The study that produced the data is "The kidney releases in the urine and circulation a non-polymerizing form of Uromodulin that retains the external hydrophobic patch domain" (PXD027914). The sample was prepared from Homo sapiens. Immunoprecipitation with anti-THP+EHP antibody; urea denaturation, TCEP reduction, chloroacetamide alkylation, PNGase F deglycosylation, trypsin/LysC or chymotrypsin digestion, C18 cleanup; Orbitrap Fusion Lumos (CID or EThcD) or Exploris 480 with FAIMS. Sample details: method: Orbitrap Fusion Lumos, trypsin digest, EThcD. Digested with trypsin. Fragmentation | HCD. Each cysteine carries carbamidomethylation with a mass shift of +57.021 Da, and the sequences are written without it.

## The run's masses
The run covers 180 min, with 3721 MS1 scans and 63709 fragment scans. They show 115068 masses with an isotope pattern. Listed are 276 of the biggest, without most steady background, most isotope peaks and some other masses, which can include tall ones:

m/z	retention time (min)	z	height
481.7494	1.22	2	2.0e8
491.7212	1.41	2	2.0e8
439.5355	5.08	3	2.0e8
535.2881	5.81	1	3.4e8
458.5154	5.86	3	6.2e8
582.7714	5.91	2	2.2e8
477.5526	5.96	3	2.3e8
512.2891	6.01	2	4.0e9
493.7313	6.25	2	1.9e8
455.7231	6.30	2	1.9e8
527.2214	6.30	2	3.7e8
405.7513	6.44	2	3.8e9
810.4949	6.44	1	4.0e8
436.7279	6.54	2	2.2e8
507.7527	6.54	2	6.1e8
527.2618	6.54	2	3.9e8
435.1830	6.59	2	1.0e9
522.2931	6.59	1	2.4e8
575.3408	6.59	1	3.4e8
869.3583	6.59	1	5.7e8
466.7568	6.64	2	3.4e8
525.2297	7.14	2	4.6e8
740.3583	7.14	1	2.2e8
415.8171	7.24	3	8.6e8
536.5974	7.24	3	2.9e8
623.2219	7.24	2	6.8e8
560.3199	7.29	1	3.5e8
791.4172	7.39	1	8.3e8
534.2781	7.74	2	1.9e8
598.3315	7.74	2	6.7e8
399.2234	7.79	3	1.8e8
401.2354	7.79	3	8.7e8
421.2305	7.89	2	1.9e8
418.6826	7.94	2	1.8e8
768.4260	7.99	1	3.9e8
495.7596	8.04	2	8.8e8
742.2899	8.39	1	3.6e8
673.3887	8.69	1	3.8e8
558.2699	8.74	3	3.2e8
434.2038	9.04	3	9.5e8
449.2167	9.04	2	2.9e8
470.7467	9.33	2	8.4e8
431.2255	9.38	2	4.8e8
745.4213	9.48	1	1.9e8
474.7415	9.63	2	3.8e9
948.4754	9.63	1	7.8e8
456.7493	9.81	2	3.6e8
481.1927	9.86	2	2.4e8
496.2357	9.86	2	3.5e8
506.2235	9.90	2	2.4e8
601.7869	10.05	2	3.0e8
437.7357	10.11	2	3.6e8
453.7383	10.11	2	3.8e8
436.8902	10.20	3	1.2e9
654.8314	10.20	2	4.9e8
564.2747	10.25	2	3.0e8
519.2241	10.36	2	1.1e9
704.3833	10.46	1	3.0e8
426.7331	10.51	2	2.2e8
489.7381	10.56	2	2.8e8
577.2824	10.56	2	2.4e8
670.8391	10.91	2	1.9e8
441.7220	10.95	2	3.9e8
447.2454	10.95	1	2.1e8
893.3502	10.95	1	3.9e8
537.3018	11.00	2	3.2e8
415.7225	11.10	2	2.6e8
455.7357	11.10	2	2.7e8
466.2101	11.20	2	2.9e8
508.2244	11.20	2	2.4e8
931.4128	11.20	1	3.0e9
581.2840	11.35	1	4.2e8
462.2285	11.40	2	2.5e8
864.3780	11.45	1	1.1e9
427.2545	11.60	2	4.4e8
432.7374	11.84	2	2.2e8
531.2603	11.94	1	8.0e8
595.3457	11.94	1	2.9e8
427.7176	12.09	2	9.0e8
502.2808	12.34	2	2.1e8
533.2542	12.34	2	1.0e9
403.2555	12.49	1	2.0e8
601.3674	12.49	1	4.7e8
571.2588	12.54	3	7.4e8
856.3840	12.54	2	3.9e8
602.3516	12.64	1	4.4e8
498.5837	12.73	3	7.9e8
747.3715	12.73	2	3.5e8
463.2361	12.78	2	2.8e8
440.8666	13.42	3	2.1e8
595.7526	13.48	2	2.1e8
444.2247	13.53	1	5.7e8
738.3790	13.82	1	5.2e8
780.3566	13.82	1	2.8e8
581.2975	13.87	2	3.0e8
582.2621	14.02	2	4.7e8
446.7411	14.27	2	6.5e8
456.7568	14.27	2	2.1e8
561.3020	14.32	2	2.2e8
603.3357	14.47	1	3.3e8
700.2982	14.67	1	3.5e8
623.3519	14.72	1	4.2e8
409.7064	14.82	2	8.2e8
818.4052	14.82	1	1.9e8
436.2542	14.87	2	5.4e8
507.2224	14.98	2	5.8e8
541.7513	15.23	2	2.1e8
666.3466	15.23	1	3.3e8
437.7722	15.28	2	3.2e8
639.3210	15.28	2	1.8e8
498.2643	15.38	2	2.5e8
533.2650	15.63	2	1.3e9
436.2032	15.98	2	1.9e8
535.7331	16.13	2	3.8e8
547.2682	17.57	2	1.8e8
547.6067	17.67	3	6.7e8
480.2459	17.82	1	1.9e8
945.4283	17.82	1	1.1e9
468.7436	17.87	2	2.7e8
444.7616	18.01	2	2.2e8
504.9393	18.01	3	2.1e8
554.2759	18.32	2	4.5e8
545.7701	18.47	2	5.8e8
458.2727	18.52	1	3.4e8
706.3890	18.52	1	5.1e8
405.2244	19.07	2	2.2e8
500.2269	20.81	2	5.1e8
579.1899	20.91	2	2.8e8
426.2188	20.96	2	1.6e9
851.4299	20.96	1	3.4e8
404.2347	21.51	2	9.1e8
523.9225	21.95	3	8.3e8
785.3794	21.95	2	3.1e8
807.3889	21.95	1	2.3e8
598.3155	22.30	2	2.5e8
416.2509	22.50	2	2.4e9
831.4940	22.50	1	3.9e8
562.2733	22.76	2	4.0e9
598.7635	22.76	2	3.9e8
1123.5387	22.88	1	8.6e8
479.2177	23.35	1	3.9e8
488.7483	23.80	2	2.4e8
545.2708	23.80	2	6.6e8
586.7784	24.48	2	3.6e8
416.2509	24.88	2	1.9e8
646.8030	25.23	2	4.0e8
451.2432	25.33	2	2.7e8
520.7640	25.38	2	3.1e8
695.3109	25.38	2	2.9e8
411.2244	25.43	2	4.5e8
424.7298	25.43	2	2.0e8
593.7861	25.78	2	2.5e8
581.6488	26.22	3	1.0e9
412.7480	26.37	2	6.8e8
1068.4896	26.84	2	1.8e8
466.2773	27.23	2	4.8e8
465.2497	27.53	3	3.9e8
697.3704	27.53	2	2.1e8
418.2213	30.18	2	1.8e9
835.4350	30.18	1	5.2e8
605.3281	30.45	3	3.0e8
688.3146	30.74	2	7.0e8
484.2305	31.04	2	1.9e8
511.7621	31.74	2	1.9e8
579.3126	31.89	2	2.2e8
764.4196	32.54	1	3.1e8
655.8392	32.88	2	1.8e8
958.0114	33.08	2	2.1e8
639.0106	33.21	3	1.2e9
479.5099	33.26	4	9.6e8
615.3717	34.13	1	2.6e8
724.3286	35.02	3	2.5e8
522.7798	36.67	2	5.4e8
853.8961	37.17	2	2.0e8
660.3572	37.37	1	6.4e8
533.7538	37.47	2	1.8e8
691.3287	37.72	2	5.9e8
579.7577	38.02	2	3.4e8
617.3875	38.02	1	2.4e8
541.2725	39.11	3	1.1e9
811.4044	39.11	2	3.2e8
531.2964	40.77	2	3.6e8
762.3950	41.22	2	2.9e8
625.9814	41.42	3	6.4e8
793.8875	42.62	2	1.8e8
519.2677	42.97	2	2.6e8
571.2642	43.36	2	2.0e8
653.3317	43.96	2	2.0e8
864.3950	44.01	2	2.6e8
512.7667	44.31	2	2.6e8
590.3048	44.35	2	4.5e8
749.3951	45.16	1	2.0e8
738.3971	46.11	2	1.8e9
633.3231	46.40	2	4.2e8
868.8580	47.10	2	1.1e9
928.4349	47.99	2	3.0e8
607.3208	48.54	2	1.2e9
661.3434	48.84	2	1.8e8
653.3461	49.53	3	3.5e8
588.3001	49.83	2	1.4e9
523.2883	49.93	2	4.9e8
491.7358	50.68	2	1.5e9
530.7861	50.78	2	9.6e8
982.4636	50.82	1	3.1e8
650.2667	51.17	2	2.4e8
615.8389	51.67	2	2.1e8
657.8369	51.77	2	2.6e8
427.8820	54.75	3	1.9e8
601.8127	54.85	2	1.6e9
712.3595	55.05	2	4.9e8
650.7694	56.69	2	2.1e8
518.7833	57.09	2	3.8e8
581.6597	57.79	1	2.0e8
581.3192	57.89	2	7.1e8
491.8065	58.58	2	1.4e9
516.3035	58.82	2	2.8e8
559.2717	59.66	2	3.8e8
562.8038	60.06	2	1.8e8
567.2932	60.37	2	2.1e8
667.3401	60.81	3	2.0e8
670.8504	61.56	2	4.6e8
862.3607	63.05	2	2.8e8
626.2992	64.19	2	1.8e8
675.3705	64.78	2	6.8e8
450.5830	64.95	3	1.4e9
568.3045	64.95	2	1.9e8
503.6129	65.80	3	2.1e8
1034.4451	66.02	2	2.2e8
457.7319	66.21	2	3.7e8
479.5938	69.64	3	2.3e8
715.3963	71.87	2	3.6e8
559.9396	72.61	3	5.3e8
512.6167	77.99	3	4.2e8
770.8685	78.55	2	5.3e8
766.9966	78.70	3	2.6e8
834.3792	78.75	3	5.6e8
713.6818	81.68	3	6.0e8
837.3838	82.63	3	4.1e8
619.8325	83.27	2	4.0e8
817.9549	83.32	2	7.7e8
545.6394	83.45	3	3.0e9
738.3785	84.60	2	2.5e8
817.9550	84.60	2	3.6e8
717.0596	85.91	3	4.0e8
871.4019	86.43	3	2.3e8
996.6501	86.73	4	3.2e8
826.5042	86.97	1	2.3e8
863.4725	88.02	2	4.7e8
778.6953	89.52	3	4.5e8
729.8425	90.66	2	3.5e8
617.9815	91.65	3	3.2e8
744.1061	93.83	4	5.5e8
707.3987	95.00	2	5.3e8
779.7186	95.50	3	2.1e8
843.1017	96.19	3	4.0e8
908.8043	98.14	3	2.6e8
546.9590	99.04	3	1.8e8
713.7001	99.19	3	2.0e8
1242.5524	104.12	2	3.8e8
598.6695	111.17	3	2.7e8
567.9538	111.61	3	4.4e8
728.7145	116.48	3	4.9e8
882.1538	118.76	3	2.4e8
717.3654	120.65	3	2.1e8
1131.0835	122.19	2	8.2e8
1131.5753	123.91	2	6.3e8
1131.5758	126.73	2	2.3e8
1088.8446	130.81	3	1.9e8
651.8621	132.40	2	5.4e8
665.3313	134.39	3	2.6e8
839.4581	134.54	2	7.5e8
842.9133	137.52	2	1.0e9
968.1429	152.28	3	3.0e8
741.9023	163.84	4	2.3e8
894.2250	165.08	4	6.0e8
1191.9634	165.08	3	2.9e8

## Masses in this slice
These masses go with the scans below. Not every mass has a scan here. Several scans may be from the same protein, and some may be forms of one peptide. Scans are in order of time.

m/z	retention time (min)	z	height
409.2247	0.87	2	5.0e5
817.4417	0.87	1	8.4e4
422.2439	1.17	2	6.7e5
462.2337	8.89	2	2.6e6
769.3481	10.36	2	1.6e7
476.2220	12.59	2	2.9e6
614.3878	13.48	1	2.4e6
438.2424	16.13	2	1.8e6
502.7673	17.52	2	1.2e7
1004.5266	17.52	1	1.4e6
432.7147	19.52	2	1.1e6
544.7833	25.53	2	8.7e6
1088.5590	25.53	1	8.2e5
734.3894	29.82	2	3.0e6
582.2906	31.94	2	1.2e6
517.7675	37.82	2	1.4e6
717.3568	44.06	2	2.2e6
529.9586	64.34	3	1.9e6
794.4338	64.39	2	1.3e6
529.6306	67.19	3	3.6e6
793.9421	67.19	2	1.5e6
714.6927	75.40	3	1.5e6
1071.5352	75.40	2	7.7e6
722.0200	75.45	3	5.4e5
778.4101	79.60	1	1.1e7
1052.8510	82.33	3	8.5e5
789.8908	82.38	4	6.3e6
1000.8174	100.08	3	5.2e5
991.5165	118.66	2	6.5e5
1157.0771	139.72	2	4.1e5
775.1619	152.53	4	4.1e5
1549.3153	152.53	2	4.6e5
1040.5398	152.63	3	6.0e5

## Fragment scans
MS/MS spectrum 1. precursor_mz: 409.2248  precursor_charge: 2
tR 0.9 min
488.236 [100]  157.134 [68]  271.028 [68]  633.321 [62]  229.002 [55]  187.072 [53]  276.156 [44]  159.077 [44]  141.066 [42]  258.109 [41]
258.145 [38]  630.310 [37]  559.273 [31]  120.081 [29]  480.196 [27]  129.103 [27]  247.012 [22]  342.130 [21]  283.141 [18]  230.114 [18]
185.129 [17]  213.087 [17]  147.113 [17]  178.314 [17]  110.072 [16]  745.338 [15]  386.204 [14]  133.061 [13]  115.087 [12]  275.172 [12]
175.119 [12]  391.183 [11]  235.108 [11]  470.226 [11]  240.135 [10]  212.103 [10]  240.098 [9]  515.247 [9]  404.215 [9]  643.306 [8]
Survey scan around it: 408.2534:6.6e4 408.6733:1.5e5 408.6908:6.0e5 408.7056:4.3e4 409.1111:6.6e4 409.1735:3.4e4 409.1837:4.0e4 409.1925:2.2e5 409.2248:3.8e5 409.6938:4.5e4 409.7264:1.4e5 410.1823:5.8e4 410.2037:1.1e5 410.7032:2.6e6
Ion assignments:
y1+ +K: 147.113
y2+ +Q: 275.172
y3+ +E: 404.215
y5+ +TQ: 633.321
b2+ +AL: 185.129
y1-H2O+: 129.103
y2-NH3+: 258.145
y3-H2O+: 386.204
y4-NH3+: 515.247
a2+: 157.134
Matches:
* ALTQEQK: 95%
Protein: Fructose-bisphosphate aldolase B (ALDOB, P05062)

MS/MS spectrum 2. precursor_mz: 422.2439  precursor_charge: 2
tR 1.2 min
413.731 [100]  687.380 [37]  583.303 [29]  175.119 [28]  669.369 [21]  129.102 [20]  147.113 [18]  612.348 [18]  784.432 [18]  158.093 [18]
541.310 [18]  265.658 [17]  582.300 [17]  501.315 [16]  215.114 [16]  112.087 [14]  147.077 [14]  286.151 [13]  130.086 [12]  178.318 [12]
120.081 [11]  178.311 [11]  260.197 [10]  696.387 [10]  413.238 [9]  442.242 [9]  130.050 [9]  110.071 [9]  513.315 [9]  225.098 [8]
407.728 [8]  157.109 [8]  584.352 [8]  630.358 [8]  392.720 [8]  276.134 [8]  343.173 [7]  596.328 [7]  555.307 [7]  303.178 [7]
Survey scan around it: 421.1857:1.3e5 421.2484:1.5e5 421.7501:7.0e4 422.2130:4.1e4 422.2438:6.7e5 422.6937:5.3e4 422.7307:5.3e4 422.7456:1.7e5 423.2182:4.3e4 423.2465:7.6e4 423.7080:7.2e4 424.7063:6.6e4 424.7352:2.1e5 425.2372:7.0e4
Ion assignments:
y1+ +R: 175.119
y3+ +AG: 303.178
y5+ +VV: 501.315
y6+ +E: 630.358
y7+ +G: 687.380
b3+ +RGE: 343.173
b4+ +V: 442.242
b5+ +V: 541.310
b6+ +A: 612.348
b7+ +G: 669.369
y1-H2O+: 157.109
y1-NH3+: 158.093
y2-NH3+: 215.114
y3-NH3+: 286.151
a5+: 513.315
a6+: 584.352
precursor-H2O++: 413.238
precursor-NH3++: 413.731
imm R-NH3: 112.087
Matches:
* RGEVVAGR: 99%
Protein: 2-oxoglutarate and iron-dependent oxygenase domain-containing protein 3 (OGFOD3, Q6PK18)

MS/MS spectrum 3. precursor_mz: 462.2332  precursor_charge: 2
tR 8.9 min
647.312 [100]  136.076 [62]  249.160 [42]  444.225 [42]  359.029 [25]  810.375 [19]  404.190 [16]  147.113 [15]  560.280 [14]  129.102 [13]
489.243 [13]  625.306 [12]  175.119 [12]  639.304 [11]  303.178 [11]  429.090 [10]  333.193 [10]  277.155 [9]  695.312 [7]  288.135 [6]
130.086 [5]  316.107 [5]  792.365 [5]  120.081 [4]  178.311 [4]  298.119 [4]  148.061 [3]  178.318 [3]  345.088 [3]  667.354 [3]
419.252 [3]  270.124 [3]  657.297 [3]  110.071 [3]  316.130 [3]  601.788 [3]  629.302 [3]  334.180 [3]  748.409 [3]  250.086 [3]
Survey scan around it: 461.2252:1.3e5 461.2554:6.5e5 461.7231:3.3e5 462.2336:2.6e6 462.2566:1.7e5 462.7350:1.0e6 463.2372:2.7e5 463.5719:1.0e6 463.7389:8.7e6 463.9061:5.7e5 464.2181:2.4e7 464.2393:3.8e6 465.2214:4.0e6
Ion assignments:
y1+ +R: 175.119
y2+ +Q: 303.178
y4+ +GE: 489.243
y5+ +A: 560.280
y6+ +S: 647.312
y7+ +Y: 810.375
b2+ +LY: 277.155
y6-H2O+: 629.302
y7-H2O+: 792.365
a2+: 249.160
imm Y: 136.076
Matches:
* LYSAGEQR: 99%
Protein: Matrix remodeling-associated protein 8 (MXRA8, Q9BRK3)

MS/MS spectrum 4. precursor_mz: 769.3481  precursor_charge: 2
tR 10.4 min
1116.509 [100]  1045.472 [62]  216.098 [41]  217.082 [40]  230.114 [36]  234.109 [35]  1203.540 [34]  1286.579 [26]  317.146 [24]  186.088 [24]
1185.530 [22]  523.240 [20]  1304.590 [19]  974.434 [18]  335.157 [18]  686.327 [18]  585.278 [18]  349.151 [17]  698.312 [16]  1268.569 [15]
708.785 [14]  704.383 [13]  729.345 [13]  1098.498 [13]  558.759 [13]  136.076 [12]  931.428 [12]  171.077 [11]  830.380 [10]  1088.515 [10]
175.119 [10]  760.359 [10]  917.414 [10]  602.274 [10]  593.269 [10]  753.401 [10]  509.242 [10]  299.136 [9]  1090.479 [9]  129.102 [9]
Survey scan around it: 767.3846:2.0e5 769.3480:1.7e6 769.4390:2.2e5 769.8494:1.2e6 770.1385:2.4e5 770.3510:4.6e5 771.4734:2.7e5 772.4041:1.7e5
Ion assignments:
y2+ +QS: 234.109
y3+ +T: 335.157
y12+: 1090.479
b2+ +GQ: 186.088
b3+ +Y: 349.151
b5+ +VH: 585.278
b6+ +T: 686.327
b8+ +GS: 830.380
b9+ +S: 917.414
b10+ +G: 974.434
b11+ +A: 1045.472
b11++: 523.240
b12+ +A: 1116.509
b12++: 558.759
b13+ +S: 1203.540
b13++: 602.274
b14+ +T: 1304.590
y2-H2O+: 216.098
y2-NH3+: 217.082
y3-H2O+: 317.146
b12-H2O+: 1098.498
b13-H2O+: 1185.530
b13-H2O++: 593.269
b14-H2O+: 1286.579
a12+: 1088.515
int TQ: 230.114
imm Y: 136.076
Matches:
* GQYVHTGSSGAASTQS: 99%
Protein: Fructose-bisphosphate aldolase B (ALDOB, P05062)

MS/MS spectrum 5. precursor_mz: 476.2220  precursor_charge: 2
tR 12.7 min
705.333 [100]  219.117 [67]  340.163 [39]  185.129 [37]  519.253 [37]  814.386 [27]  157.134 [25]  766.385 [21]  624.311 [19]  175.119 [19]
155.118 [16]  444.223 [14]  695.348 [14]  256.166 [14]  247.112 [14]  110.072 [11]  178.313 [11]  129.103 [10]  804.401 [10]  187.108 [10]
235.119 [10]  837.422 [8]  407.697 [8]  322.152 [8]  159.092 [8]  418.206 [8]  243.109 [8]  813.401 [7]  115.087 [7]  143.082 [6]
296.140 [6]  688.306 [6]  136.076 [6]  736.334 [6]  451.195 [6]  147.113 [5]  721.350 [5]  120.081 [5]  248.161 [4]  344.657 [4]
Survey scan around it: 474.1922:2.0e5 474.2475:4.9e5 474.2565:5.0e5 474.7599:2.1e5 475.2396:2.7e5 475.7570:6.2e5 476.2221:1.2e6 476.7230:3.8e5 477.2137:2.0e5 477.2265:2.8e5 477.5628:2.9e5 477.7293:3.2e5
Ion assignments:
y1+ +R: 175.119
y3+ +QD: 418.206
y4+ +T: 519.253
y5+ +W: 705.333
y6+ +V: 804.401
b2+ +M[+15.9949]V: 247.112
y5-NH3+: 688.306
y5-NH3++: 344.657
a2+: 219.117
precursor-CH4SO++: 444.223
imm W: 159.092
Matches:
* M[+15.9949]VWTQDR: 99%
Protein: Matrix remodeling-associated protein 8 (MXRA8, Q9BRK3)

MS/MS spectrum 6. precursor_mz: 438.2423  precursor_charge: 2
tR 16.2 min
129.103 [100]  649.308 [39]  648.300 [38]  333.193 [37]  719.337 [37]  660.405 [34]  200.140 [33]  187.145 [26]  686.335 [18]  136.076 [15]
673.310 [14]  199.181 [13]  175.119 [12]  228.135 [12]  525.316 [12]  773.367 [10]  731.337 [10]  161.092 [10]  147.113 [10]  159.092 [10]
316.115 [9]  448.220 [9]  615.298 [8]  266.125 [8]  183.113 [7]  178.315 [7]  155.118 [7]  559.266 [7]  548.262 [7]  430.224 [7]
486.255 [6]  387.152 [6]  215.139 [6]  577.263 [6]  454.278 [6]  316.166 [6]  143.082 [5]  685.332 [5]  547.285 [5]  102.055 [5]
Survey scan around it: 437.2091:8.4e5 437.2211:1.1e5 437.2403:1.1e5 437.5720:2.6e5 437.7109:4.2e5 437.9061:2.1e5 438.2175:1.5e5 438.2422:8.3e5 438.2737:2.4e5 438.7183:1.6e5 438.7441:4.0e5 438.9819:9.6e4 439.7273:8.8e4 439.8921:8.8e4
Ion assignments:
y1+ +R: 175.119
y4+ +CVN: 548.262
y5+ +T: 649.308
y4-NH3++: 266.125
a2+: 199.181
Matches:
* LLTCVNR: 65%
Protein: Matrix remodeling-associated protein 8 (MXRA8, Q9BRK3), if the peptide is right

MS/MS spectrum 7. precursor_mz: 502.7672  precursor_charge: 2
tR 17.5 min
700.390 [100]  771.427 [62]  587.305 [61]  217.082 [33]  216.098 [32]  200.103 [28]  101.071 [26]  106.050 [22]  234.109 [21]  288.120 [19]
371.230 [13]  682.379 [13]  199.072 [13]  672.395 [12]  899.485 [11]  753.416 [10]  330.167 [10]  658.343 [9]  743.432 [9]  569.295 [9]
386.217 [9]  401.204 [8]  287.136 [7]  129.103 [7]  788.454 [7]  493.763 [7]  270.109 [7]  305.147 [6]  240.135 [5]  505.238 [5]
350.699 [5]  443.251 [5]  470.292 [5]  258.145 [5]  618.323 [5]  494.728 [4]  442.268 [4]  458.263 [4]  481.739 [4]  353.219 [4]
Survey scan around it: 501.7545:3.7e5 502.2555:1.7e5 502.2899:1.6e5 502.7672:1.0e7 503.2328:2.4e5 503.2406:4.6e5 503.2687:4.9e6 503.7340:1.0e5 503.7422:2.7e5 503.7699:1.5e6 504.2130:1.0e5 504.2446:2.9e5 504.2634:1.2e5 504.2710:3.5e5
Ion assignments:
y1+ +S: 106.050
y2+ +Q: 234.109
y3+ +A: 305.147
b2+ +KE: 258.145
b3+ +L: 371.230
b4+ +S: 458.263
b5+ +E: 587.305
b6+ +I: 700.390
b6++: 350.699
b7+ +A: 771.427
b7++: 386.217
b8+ +Q: 899.485
y2-H2O+: 216.098
y2-NH3+: 217.082
y3-H2O+: 287.136
y3-NH3+: 288.120
y4-NH3+: 401.204
b2-H2O+: 240.135
b3-H2O+: 353.219
b5-H2O+: 569.295
b6-H2O+: 682.379
b7-H2O+: 753.416
a6+: 672.395
a7+: 743.432
precursor-H2O++: 493.763
int AQ: 200.103
int ELS: 330.167
int LSEI: 443.251
imm Q: 101.071
Matches:
* KELSEIAQS: 99%
Protein: Fructose-bisphosphate aldolase B (ALDOB, P05062)

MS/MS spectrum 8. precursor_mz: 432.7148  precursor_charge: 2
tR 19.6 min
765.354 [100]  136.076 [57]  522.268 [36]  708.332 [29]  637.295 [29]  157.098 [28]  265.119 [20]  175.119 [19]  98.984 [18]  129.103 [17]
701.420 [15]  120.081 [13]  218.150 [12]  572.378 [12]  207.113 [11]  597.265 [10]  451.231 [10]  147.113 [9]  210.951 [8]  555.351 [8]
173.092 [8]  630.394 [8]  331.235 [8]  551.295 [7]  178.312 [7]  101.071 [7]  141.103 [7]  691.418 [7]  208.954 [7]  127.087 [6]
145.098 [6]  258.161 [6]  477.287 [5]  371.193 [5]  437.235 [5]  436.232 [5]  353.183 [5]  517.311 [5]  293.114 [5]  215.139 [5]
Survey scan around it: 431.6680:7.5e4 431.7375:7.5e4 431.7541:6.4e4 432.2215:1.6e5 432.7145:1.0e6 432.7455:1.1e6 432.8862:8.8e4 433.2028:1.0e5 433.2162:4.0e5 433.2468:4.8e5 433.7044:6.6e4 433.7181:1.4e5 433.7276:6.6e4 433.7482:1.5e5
Ion assignments:
y1+ +R: 175.119
y3+ +FE: 451.231
y4+ +A: 522.268
y5+ +D: 637.295
y6+ +A: 708.332
y7+ +G: 765.354
b2+ +VG: 157.098
a2+: 129.103
imm F: 120.081
Matches:
* VGADAFER: 99%
Protein: Matrix remodeling-associated protein 8 (MXRA8, Q9BRK3)

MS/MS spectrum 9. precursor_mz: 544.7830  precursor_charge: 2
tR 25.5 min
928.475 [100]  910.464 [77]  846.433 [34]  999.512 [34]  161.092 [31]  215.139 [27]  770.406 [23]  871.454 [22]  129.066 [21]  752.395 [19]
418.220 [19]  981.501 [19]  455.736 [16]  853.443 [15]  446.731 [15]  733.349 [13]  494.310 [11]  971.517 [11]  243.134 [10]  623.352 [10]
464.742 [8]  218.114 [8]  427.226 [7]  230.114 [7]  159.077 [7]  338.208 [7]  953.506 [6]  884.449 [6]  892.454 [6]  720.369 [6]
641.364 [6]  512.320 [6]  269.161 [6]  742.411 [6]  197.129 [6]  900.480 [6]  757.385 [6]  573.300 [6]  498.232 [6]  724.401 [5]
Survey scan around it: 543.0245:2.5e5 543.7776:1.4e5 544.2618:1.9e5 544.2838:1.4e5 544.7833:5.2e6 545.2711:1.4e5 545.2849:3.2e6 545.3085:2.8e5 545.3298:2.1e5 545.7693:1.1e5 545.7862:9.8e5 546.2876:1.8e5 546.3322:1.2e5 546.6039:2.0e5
Ion assignments:
y2+ +AA: 161.092
y3+ +G: 218.114
y7+: 733.349
y8+ +L: 846.433
b2+ +EL: 243.134
b4+ +LR: 512.320
b5+ +E: 641.364
b6+ +E: 770.406
b7+ +T: 871.454
b8+ +G: 928.475
b8++: 464.742
b9+ +A: 999.512
b3-H2O+: 338.208
b4-H2O+: 494.310
b5-H2O+: 623.352
b6-H2O+: 752.395
b7-H2O+: 853.443
b7-H2O++: 427.226
b8-H2O+: 910.464
b8-H2O++: 455.736
b9-H2O+: 981.501
a2+: 215.139
a6+: 742.411
a8+: 900.480
a9+: 971.517
int GA: 129.066
int TG: 159.077
int TGA: 230.114
Matches:
* ELLREETGAA: 99%
Protein: Collagen alpha-1(XVIII) chain (COL18A1, P39060)

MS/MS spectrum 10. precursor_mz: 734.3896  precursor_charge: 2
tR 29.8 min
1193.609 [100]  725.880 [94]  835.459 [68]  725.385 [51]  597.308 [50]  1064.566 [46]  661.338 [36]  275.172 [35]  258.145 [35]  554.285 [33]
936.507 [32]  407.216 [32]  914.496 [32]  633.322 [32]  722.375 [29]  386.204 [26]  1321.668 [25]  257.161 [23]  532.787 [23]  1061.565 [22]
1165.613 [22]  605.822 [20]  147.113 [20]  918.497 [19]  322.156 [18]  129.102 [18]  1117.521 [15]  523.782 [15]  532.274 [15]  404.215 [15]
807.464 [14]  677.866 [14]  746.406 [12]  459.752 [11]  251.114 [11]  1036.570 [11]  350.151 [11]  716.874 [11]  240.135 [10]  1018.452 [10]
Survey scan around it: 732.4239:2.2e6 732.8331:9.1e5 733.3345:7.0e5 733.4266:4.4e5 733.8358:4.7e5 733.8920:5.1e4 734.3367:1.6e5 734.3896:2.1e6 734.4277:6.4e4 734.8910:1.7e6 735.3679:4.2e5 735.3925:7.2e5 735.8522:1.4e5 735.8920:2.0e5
Against scan 1, this peptide measures about 650.33 Da heavier. The peaks in common include that scan's y1+, y2+, y3+ and y5+. Shifted by that mass: that scan's b2+ to 835.459 (b7+ here).
Ion assignments:
y1+ +K: 147.113
y2+ +Q: 275.172
y3+ +E: 404.215
y4+ +Q: 532.274
y5+ +T: 633.322
y6+ +L: 746.406
y8+ +PA: 914.496
y9+ +F: 1061.565
y11++ +HR: 677.866
b2+ +[+42.0106]-AH: 251.114
b3+ +R: 407.216
b4+ +F: 554.285
b6+ +PA: 722.375
b7+ +L: 835.459
b8+ +T: 936.507
b9+ +Q: 1064.566
b9++: 532.787
b10+ +E: 1193.609
b10++: 597.308
b11+ +Q: 1321.668
b11++: 661.338
y1-H2O+: 129.102
y2-H2O+: 257.161
y2-NH3+: 258.145
y3-H2O+: 386.204
b8-H2O+: 918.497
b8-H2O++: 459.752
b9-H2O++: 523.782
a7+: 807.464
a9+: 1036.570
a10+: 1165.613
precursor-H2O++: 725.385
precursor-NH3++: 725.880
Matches:
* [+42.0106]-AHRFPALTQEQK: 99%
Protein: Fructose-bisphosphate aldolase B (ALDOB, P05062)

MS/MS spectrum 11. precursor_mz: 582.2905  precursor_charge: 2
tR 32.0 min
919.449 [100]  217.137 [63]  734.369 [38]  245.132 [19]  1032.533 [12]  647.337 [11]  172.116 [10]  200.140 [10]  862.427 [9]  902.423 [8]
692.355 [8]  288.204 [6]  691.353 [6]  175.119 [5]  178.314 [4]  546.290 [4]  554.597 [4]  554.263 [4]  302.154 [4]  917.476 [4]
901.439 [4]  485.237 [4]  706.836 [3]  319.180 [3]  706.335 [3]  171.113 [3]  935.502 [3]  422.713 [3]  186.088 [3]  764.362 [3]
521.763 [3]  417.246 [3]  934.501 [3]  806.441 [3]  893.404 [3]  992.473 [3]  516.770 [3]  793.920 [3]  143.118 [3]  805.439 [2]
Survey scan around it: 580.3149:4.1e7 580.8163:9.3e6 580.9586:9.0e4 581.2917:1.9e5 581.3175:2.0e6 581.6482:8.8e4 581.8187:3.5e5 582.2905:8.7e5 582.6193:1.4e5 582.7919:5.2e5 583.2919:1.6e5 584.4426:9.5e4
Ion assignments:
y1+ +R: 175.119
y2+ +L: 288.204
y3+ +E: 417.246
y4+ +E: 546.290
y5+ +T: 647.337
y6+ +S: 734.369
y7+ +Q: 862.427
y8+ +G: 919.449
y9+ +L: 1032.533
y9++: 516.770
b2+ +ML: 245.132
b3+ +G: 302.154
y7-H2O++: 422.713
y8-H2O+: 901.439
y8-NH3+: 902.423
a2+: 217.137
int LG-CO: 143.118
int LG: 171.113
int GQ: 186.088
Matches:
* MLGQSTEELR: 99%
Protein: Apolipoprotein E (APOE, P02649)

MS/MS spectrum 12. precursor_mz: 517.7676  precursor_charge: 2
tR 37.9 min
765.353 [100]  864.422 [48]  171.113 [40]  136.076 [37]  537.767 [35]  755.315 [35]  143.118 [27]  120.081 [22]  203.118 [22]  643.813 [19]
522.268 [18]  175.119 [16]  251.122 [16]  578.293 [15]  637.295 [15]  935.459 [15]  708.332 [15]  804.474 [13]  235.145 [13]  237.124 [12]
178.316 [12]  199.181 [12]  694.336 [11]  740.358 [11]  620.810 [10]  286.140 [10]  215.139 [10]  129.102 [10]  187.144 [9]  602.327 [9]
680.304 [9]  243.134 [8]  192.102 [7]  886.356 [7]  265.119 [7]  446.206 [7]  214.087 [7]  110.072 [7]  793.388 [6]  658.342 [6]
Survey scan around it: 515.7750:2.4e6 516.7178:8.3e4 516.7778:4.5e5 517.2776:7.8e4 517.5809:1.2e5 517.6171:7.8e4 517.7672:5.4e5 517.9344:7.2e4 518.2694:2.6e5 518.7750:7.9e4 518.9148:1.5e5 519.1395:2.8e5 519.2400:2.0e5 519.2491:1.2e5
Relative to scan 8, the neutral mass is about 170.11 Da heavier. Recurring here: that scan's y1+, y4+, y5+, y6+ and y7+.
Ion assignments:
y1+ +R: 175.119
y4+ +AFE: 522.268
y5+ +D: 637.295
y6+ +A: 708.332
y7+ +G: 765.353
y8+ +V: 864.422
y9+ +A: 935.459
b2+ +VA: 171.113
a2+: 143.118
imm F: 120.081
Matches:
* VAVGADAFER: 99%
Protein: Matrix remodeling-associated protein 8 (MXRA8, Q9BRK3)

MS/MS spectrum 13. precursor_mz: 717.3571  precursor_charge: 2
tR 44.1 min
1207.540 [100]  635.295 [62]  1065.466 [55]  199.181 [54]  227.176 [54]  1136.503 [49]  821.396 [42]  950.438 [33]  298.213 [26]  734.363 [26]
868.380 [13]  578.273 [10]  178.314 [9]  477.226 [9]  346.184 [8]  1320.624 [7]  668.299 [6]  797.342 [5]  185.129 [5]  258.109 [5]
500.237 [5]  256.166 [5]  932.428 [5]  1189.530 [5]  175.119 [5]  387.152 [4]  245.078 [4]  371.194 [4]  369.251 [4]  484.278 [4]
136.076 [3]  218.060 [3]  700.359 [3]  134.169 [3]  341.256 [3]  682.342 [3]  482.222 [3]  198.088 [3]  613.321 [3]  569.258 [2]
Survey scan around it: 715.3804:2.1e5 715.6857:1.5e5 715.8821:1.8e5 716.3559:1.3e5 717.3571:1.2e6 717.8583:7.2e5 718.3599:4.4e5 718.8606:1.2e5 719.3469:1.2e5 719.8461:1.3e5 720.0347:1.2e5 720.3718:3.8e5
Ion assignments:
y1+ +R: 175.119
y3+ +GN: 346.184
y4+ +M: 477.226
y5+ +T: 578.273
y6+ +G: 635.295
y7+ +V: 734.363
y8+ +S: 821.396
y9+ +E: 950.438
y10+ +D: 1065.466
y11+ +A: 1136.503
y12+ +A: 1207.540
y13+ +L: 1320.624
b2+ +IL: 227.176
b3+ +A: 298.213
b4+ +A: 369.251
b5+ +D: 484.278
b6+ +E: 613.321
b7+ +S: 700.359
y9-H2O+: 932.428
y12-H2O+: 1189.530
b7-H2O+: 682.342
a2+: 199.181
a4+: 341.256
int LA: 185.129
int DE: 245.078
int LAA: 256.166
int AAD: 258.109
int LAAD: 371.194
int AADE: 387.152
Matches:
* ILAADESVGTMGNR: 99%
Protein: Fructose-bisphosphate aldolase B (ALDOB, P05062)

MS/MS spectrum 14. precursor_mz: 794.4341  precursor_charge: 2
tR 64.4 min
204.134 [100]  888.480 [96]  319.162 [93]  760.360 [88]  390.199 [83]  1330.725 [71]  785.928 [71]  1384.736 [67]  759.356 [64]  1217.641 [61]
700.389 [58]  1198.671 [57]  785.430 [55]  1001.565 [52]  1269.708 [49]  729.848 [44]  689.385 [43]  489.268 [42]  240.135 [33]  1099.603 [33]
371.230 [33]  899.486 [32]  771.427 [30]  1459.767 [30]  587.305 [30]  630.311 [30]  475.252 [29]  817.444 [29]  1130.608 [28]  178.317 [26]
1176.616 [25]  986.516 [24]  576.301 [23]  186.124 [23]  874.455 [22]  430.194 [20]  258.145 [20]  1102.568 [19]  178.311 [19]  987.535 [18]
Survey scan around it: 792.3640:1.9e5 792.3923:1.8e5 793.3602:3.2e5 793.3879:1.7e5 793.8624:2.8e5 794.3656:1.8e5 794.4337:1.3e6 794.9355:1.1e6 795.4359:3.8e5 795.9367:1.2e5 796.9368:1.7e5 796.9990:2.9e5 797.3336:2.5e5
Against scan 7, this peptide measures about 583.33 Da heavier. The peaks in common include that scan's b2+, b3+, b5+, b6+, b7+ and b8+. Moved by the same mass: scan 7's y1+ to 689.385 (y7+ here), y2+ to 817.444 (y8+ here), y3+ to 888.480 (y9+ here).
Ion assignments:
y2+ +GK: 204.134
y3+ +N[+0.9840]: 319.162
y4+ +A: 390.199
y5+ +V: 489.268
y7+ +SI: 689.385
y8+ +Q: 817.444
y9+ +A: 888.480
y10+ +I: 1001.565
y11+ +E: 1130.608
y12+ +S: 1217.641
y13+ +L: 1330.725
y14+ +E: 1459.767
b2+ +KE: 258.145
b3+ +L: 371.230
b5+ +SE: 587.305
b6+ +I: 700.389
b7+ +A: 771.427
b8+ +Q: 899.486
b9+ +S: 986.516
b10+ +I: 1099.603
b11+ +V: 1198.671
b12+ +A: 1269.708
b13+ +N[+0.9840]: 1384.736
y2-H2O+: 186.124
b2-H2O+: 240.135
precursor-H2O++: 785.430
precursor-NH3++: 785.928
Matches:
* KELSEIAQSIVAN[+0.9840]GK: 99%
Protein: Fructose-bisphosphate aldolase B (ALDOB, P05062)

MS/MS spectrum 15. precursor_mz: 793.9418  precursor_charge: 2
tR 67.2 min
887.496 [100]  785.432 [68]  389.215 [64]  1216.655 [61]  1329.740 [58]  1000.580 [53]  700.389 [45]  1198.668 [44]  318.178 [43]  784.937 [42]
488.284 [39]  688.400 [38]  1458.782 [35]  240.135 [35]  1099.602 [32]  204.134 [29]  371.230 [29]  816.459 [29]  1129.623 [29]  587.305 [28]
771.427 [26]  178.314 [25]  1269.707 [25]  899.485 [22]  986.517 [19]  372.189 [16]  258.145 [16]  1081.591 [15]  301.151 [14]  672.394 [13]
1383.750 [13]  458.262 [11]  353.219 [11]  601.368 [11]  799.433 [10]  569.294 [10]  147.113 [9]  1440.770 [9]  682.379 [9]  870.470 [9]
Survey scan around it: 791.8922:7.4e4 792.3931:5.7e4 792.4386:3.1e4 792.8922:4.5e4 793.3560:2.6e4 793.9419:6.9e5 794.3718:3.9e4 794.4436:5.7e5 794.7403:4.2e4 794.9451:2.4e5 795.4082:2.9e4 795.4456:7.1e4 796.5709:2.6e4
Relative to scan 14, this peptide measures about 0.98 Da lighter. Shared peaks include that scan's b6+, b7+, b8+, b9+, b10+, b11+, b12+ and y2+. Moved by the same mass: scan 14's b13+ to 1383.750, y3+ to 318.178, y4+ to 389.215, y5+ to 488.284, y7+ to 688.400.
Ion assignments:
y1+ +K: 147.113
y2+ +G: 204.134
y3+ +N: 318.178
y4+ +A: 389.215
y5+ +V: 488.284
y6+ +I: 601.368
y7+ +S: 688.400
y8+ +Q: 816.459
y9+ +A: 887.496
y10+ +I: 1000.580
y11+ +E: 1129.623
y12+ +S: 1216.655
y13+ +L: 1329.740
y14+ +E: 1458.782
b2+ +KE: 258.145
b3+ +L: 371.230
b4+ +S: 458.262
b5+ +E: 587.305
b6+ +I: 700.389
b7+ +A: 771.427
b8+ +Q: 899.485
b9+ +S: 986.517
b10+ +I: 1099.602
b11+ +V: 1198.668
b12+ +A: 1269.707
b13+ +N: 1383.750
b14+ +G: 1440.770
y3-NH3+: 301.151
y4-NH3+: 372.189
y8-NH3+: 799.433
y9-NH3+: 870.470
b2-H2O+: 240.135
b3-H2O+: 353.219
b5-H2O+: 569.294
b6-H2O+: 682.379
b10-H2O+: 1081.591
a6+: 672.394
precursor-H2O++: 784.937
precursor-NH3++: 785.432
Matches:
* KELSEIAQSIVANGK: 99%
Protein: Fructose-bisphosphate aldolase B (ALDOB, P05062)

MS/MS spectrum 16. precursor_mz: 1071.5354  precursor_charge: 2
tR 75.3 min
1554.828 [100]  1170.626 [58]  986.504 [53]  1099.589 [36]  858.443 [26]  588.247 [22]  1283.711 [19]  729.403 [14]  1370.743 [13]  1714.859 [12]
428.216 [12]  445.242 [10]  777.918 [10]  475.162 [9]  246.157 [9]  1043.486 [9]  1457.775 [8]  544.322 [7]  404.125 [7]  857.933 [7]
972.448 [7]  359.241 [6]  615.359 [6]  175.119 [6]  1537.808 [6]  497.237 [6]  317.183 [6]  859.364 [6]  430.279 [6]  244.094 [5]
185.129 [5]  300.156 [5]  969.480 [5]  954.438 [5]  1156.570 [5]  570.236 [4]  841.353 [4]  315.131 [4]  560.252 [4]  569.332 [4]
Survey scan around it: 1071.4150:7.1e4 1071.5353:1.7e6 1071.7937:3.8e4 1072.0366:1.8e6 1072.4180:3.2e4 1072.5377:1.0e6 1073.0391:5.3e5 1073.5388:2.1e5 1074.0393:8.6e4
Ion assignments:
y1+ +R: 175.119
y2+ +A: 246.157
y3+ +L: 359.241
y4+ +A: 430.279
y5+ +N: 544.322
y6+ +A: 615.359
y7+ +N: 729.403
y8+ +E: 858.443
y9+ +Q: 986.504
y10+ +I: 1099.589
y11+ +A: 1170.626
y12+ +L: 1283.711
y13+ +S: 1370.743
y14+ +S: 1457.775
y15+ +P: 1554.828
y15++: 777.918
y16+ +C: 1714.859
y16++: 857.933
b2+ +IA: 185.129
b3+ +D: 300.156
b4+ +Q: 428.216
b5+ +C: 588.247
b8+ +PSS: 859.364
b9+ +L: 972.448
b10+ +A: 1043.486
b11+ +I: 1156.570
y9-NH3+: 969.480
y15-NH3+: 1537.808
b5-H2O+: 570.236
b8-H2O+: 841.353
b9-H2O+: 954.438
a5+: 560.252
int DQ: 244.094
int ADQ: 315.131
int DQC: 404.125
int ADQC: 475.162
int PSSLAI: 569.332
Matches:
* IADQCPSSLAIQENANALAR: 99%
Protein: Fructose-bisphosphate aldolase B (ALDOB, P05062)

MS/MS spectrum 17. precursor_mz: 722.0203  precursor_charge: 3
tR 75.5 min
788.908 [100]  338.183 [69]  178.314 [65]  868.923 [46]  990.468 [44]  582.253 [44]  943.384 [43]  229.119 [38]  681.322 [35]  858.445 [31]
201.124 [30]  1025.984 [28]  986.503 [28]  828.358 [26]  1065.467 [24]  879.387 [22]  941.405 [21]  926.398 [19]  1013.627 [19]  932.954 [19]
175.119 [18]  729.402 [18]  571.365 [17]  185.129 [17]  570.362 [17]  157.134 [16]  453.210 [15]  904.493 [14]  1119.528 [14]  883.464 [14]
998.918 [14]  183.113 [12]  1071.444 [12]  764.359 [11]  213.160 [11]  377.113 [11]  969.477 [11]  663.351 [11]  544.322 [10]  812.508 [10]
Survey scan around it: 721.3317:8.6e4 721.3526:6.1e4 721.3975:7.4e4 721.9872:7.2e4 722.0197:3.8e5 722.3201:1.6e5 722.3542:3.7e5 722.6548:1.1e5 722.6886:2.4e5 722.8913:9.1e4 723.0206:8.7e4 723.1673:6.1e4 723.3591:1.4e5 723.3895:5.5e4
Ion assignments: no assignments
Matches: unknown

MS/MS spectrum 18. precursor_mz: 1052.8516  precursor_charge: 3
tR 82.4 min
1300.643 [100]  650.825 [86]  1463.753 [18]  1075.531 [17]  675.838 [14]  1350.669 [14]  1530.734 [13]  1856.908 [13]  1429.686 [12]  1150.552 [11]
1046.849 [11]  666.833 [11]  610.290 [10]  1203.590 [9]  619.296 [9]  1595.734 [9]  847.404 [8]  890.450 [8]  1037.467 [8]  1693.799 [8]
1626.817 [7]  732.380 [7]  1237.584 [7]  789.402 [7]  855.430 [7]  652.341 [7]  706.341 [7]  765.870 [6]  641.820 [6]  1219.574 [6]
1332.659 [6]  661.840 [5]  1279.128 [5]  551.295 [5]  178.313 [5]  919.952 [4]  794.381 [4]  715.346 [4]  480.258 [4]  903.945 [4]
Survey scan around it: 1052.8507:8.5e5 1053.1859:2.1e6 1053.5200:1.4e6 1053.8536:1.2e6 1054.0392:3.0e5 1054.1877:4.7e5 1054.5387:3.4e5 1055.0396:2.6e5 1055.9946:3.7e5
Ion assignments:
y4+: 480.258
y5+ +A: 551.295
y6+ +T: 652.341
y7+ +H: 789.402
y8+ +T: 890.450
y10+ +GQ: 1075.531
y12+ +GA: 1203.590
y13+ +P: 1300.643
y13++: 650.825
y14+ +E: 1429.686
y14++: 715.346
y15+ +T: 1530.734
y15++: 765.870
y16+ +Y: 1693.799
y16++: 847.404
y17++ +L: 903.945
y24++: 1279.128
b8+: 794.381
b10+ +QD: 1037.467
b11+ +I: 1150.552
b12+ +S: 1237.584
b12++: 619.296
b13+ +L: 1350.669
b13++: 675.838
b14+ +L: 1463.753
b14++: 732.380
b15+ +Y: 1626.817
b17+ +TE: 1856.908
y13-H2O++: 641.820
y14-H2O++: 706.341
b12-H2O+: 1219.574
b12-H2O++: 610.290
b13-H2O+: 1332.659
b13-H2O++: 666.833
b16-H2O++: 855.430
b17-H2O++: 919.952
precursor-H2O+++: 1046.849
Matches:
* LSGVQDGHQDISLLYTEPGAGQTHTAASFR: 99%
Protein: Collagen alpha-1(XVIII) chain (COL18A1, P39060)

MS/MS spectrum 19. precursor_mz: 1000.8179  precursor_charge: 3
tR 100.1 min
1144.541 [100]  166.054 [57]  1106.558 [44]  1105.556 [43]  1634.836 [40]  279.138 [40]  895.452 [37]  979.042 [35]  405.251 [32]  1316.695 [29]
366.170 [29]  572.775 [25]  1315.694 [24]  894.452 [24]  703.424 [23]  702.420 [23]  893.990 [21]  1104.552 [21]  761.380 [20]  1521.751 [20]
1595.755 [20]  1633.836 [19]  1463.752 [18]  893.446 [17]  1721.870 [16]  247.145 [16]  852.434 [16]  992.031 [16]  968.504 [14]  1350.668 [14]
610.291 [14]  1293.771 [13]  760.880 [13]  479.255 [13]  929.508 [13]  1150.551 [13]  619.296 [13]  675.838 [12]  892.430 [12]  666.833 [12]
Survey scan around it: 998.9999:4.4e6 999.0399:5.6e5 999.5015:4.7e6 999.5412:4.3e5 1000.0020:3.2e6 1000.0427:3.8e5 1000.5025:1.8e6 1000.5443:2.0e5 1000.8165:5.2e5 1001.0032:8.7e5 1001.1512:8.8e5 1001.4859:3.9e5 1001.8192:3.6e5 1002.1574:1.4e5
Compared with scan 18, this peptide measures about 156.10 Da lighter. The peaks in common include that scan's b11+, b12++, b13+, b13++ and b14+. Shifted by that mass, divided by the ion's charge: that scan's y13+ to 1144.541 (y12+ here), y13++ to 572.775 (y12++ here).
Ion assignments:
y12+: 1144.541
y12++: 572.775
b11+: 1150.551
b12++ +S: 619.296
b13+ +L: 1350.668
b13++: 675.838
b14+ +L: 1463.752
b12-H2O++: 610.291
b13-H2O++: 666.833
Matches:
* LSGVQDGHQDISLLYTEPGAGQTHTAASF: 60%
Protein: Collagen alpha-1(XVIII) chain (COL18A1, P39060), if the peptide is right

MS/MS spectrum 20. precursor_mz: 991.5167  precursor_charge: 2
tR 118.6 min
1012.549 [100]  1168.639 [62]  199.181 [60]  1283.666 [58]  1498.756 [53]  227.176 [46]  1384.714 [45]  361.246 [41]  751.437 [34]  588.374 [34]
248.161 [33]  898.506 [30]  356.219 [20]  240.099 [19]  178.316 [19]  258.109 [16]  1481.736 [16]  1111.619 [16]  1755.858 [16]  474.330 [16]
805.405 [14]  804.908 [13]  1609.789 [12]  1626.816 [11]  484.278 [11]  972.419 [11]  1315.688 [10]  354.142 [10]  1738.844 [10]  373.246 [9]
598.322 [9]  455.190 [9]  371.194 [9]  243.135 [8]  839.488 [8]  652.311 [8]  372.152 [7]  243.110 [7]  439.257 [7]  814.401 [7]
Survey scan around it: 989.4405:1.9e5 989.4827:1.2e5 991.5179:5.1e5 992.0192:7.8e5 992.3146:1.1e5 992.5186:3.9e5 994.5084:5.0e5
Ion assignments:
y2+ +TK: 248.161
y3+ +L: 361.246
y4+ +I: 474.330
y5+ +N: 588.374
y6+ +Y: 751.437
y7+ +F: 898.506
y8+ +N: 1012.549
y9+ +V: 1111.619
y10+ +G: 1168.639
y11+ +D: 1283.666
y12+ +T: 1384.714
y13+ +N: 1498.756
y14+ +Q: 1626.816
y15+ +E: 1755.858
b2+ +II: 227.176
b3+ +E: 356.219
b4+ +Q: 484.278
b5+ +N: 598.322
b7+ +TD: 814.401
y13-NH3+: 1481.736
y14-NH3+: 1609.789
y14-H2O++: 804.908
y14-NH3++: 805.405
y15-NH3+: 1738.844
a2+: 199.181
int EQ-H2O: 240.099
int QN: 243.110
int IE: 243.135
int EQ: 258.109
int EQN-H2O: 354.142
int IEQ: 371.194
int EQN: 372.152
Matches:
* IIEQNTDGVNFYNILTK: 99%
Protein: Retinoid-inducible serine carboxypeptidase (SCPEP1, Q9HB40)

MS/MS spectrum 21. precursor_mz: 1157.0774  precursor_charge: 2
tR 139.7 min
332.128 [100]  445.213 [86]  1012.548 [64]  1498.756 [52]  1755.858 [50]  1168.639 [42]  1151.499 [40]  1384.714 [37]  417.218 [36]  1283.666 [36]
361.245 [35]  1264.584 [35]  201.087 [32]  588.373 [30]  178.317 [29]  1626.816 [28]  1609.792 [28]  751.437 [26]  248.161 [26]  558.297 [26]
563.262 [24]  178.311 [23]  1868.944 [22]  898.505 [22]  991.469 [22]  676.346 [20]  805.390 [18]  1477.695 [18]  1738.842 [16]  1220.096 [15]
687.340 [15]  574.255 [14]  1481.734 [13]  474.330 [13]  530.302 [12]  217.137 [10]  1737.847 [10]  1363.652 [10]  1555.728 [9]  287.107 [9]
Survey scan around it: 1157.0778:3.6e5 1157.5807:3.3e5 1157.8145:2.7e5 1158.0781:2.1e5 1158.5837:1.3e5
Compared with scan 20, this peptide measures about 331.12 Da heavier. Recurring here: scan 20's y7+, y8+, y10+, y11+, y12+, y13+, y14+ and y15+. Shifted by that mass: scan 20's b2+ to 558.297 (b5+ here), b3+ to 687.340 (b6+ here).
Ion assignments:
y2+ +TK: 248.161
y3+ +L: 361.245
y4+ +I: 474.330
y5+ +N: 588.373
y6+ +Y: 751.437
y7+ +F: 898.505
y8+ +N: 1012.548
y10+ +GV: 1168.639
y11+ +D: 1283.666
y12+ +T: 1384.714
y13+ +N: 1498.756
y14+ +Q: 1626.816
y15+ +E: 1755.858
y16+ +I: 1868.944
b2+ +AE: 201.087
b3+ +M: 332.128
b4+ +I: 445.213
b5+ +I: 558.297
b6+ +E: 687.340
y13-NH3+: 1481.734
y14-NH3+: 1609.792
y15-H2O+: 1737.847
y15-NH3+: 1738.842
a4+: 417.218
a5+: 530.302
Matches:
* AEMIIEQNTDGVNFYNILTK: 99%
Protein: Retinoid-inducible serine carboxypeptidase (SCPEP1, Q9HB40)

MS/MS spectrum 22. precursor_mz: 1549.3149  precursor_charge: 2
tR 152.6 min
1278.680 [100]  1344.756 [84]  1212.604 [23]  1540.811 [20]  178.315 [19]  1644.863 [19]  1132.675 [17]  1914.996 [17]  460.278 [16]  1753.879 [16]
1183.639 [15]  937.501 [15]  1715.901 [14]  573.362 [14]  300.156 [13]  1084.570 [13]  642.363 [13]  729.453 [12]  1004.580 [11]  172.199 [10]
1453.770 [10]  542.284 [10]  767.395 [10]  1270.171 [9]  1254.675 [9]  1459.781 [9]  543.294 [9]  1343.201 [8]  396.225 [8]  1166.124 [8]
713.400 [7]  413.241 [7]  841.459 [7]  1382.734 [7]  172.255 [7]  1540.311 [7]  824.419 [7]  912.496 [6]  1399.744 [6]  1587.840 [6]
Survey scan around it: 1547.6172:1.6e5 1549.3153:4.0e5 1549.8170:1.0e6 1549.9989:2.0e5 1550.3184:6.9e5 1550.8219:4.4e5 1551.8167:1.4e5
Ion assignments:
y4+: 460.278
y5+ +I: 573.362
y7+ +GV: 729.453
y9+ +FQ: 1004.580
y10+ +K: 1132.675
y12+ +PD: 1344.756
y13+ +D: 1459.781
y15+ +GA: 1587.840
y16+ +G: 1644.863
y17+ +A: 1715.901
y19+ +AQ: 1914.996
y23++: 1166.124
y26++ +PGA: 1278.680
y27++ +E: 1343.201
y28++ +L: 1399.744
b3+ +GLE: 300.156
b4+ +L: 413.241
b5+ +E: 542.284
b8+ +PGA: 767.395
b9+ +G: 824.419
b10+ +L: 937.501
b11+ +F: 1084.570
b12+ +V: 1183.639
b13+ +A: 1254.675
b14+ +Q: 1382.734
b15+ +A: 1453.770
b19+: 1753.879
y26-NH3++: 1270.171
precursor-H2O++: 1540.311
precursor-NH3++: 1540.811
int PGAGL: 396.225
int PGAGLF: 543.294
Matches:
* GLELEPGAGLFVAQAGGADPDKFQGVIAELK: 99%
Protein: Collagen alpha-1(XVIII) chain (COL18A1, P39060)

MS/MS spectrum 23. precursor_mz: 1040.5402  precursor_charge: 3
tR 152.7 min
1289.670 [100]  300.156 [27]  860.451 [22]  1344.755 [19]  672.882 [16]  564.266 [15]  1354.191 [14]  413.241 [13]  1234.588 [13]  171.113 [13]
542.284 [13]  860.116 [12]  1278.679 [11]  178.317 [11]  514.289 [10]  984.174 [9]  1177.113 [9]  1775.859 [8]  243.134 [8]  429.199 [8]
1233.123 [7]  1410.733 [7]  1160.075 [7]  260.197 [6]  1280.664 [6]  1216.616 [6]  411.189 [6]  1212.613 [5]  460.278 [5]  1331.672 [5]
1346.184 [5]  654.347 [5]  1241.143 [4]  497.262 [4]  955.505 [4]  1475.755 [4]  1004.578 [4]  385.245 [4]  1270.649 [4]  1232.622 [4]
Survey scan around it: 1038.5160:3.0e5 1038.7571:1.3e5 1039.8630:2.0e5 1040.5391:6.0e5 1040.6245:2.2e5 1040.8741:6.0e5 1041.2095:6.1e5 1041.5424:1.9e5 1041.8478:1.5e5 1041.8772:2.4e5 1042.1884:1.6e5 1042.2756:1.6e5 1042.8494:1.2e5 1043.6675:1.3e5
Ion assignments:
y2+ +LK: 260.197
y4+ +AE: 460.278
y9+: 1004.578
y12+ +PDK: 1344.755
y12++: 672.882
y23++: 1177.113
y25++ +GA: 1241.143
y26++ +P: 1289.670
y27++ +E: 1354.191
y28++ +L: 1410.733
b2+ +GL: 171.113
b3+ +E: 300.156
b4+ +L: 413.241
b5+ +E: 542.284
b19+: 1775.859
y25-NH3++: 1232.622
y26-H2O++: 1280.664
a4+: 385.245
a5+: 514.289
int LE: 243.134
y25-NH3++ 13C: 1233.123
Matches:
* GLELEPGAGLFVAQAGGADPDKFQGVIAELK, carrying a sodium ion in place of a proton (+21.982 Da) at an undetermined site: 40%
Protein: Collagen alpha-1(XVIII) chain (COL18A1, P39060), if the peptide is right

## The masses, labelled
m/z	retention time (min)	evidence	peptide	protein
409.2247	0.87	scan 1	ALTQEQK	ALDOB
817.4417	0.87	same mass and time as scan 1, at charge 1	ALTQEQK	ALDOB
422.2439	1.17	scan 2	RGEVVAGR	OGFOD3
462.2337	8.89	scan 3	LYSAGEQR	MXRA8
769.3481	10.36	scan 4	GQYVHTGSSGAASTQS	ALDOB
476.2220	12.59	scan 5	M[+15.9949]VWTQDR	MXRA8
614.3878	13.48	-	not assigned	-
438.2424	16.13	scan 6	LLTCVNR (uncertain)	MXRA8, if the peptide is right
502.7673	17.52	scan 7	KELSEIAQS	ALDOB
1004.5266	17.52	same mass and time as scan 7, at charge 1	KELSEIAQS	ALDOB
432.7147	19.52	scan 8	VGADAFER	MXRA8
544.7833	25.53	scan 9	ELLREETGAA	COL18A1
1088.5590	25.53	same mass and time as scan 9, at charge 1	ELLREETGAA	COL18A1
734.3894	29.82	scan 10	[+42.0106]-AHRFPALTQEQK	ALDOB
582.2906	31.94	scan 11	MLGQSTEELR	APOE
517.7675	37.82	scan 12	VAVGADAFER	MXRA8
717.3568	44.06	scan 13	ILAADESVGTMGNR	ALDOB
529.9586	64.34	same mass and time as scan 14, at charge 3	KELSEIAQSIVAN[+0.9840]GK	ALDOB
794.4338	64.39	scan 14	KELSEIAQSIVAN[+0.9840]GK	ALDOB
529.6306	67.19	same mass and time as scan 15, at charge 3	KELSEIAQSIVANGK	ALDOB
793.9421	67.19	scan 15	KELSEIAQSIVANGK	ALDOB
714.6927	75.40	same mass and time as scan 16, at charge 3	IADQCPSSLAIQENANALAR	ALDOB
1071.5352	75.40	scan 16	IADQCPSSLAIQENANALAR	ALDOB
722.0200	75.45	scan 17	not assigned	-
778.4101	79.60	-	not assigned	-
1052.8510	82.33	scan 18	LSGVQDGHQDISLLYTEPGAGQTHTAASFR	COL18A1
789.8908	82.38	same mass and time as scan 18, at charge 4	LSGVQDGHQDISLLYTEPGAGQTHTAASFR	COL18A1
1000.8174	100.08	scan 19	LSGVQDGHQDISLLYTEPGAGQTHTAASF (uncertain)	COL18A1, if the peptide is right
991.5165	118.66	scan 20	IIEQNTDGVNFYNILTK	SCPEP1
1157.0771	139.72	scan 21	AEMIIEQNTDGVNFYNILTK	SCPEP1
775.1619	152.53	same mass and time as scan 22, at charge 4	GLELEPGAGLFVAQAGGADPDKFQGVIAELK	COL18A1
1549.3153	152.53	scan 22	GLELEPGAGLFVAQAGGADPDKFQGVIAELK	COL18A1
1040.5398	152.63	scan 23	GLELEPGAGLFVAQAGGADPDKFQGVIAELK with a sodium ion in place of a proton (+21.982 Da); the site is not settled (only a guess)	COL18A1, if the peptide is right

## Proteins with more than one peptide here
- Scans 1, 4, 7, 10, 13, 14, 15 and 16: 7 peptides of Fructose-bisphosphate aldolase B (ALDOB, P05062). These scans cover residues 2-28, 30-43, 154-173 and 341-356 of its 364 residues.
- Scans 3, 5, 8 and 12: 4 peptides of Matrix remodeling-associated protein 8 (MXRA8, Q9BRK3). These scans cover residues 59-65, 91-98 and 243-252 of its 442 residues. Scan 6 may belong here too.
- Scans 9, 18 and 22: 3 peptides of Collagen alpha-1(XVIII) chain (COL18A1, P39060). These scans cover residues 540-569, 609-639 and 675-684 of its 1754 residues. Scans 19 and 23 may belong here too.
- Scans 20 and 21: 2 peptides of Retinoid-inducible serine carboxypeptidase (SCPEP1, Q9HB40). These scans cover residues 256-275 of its 452 residues.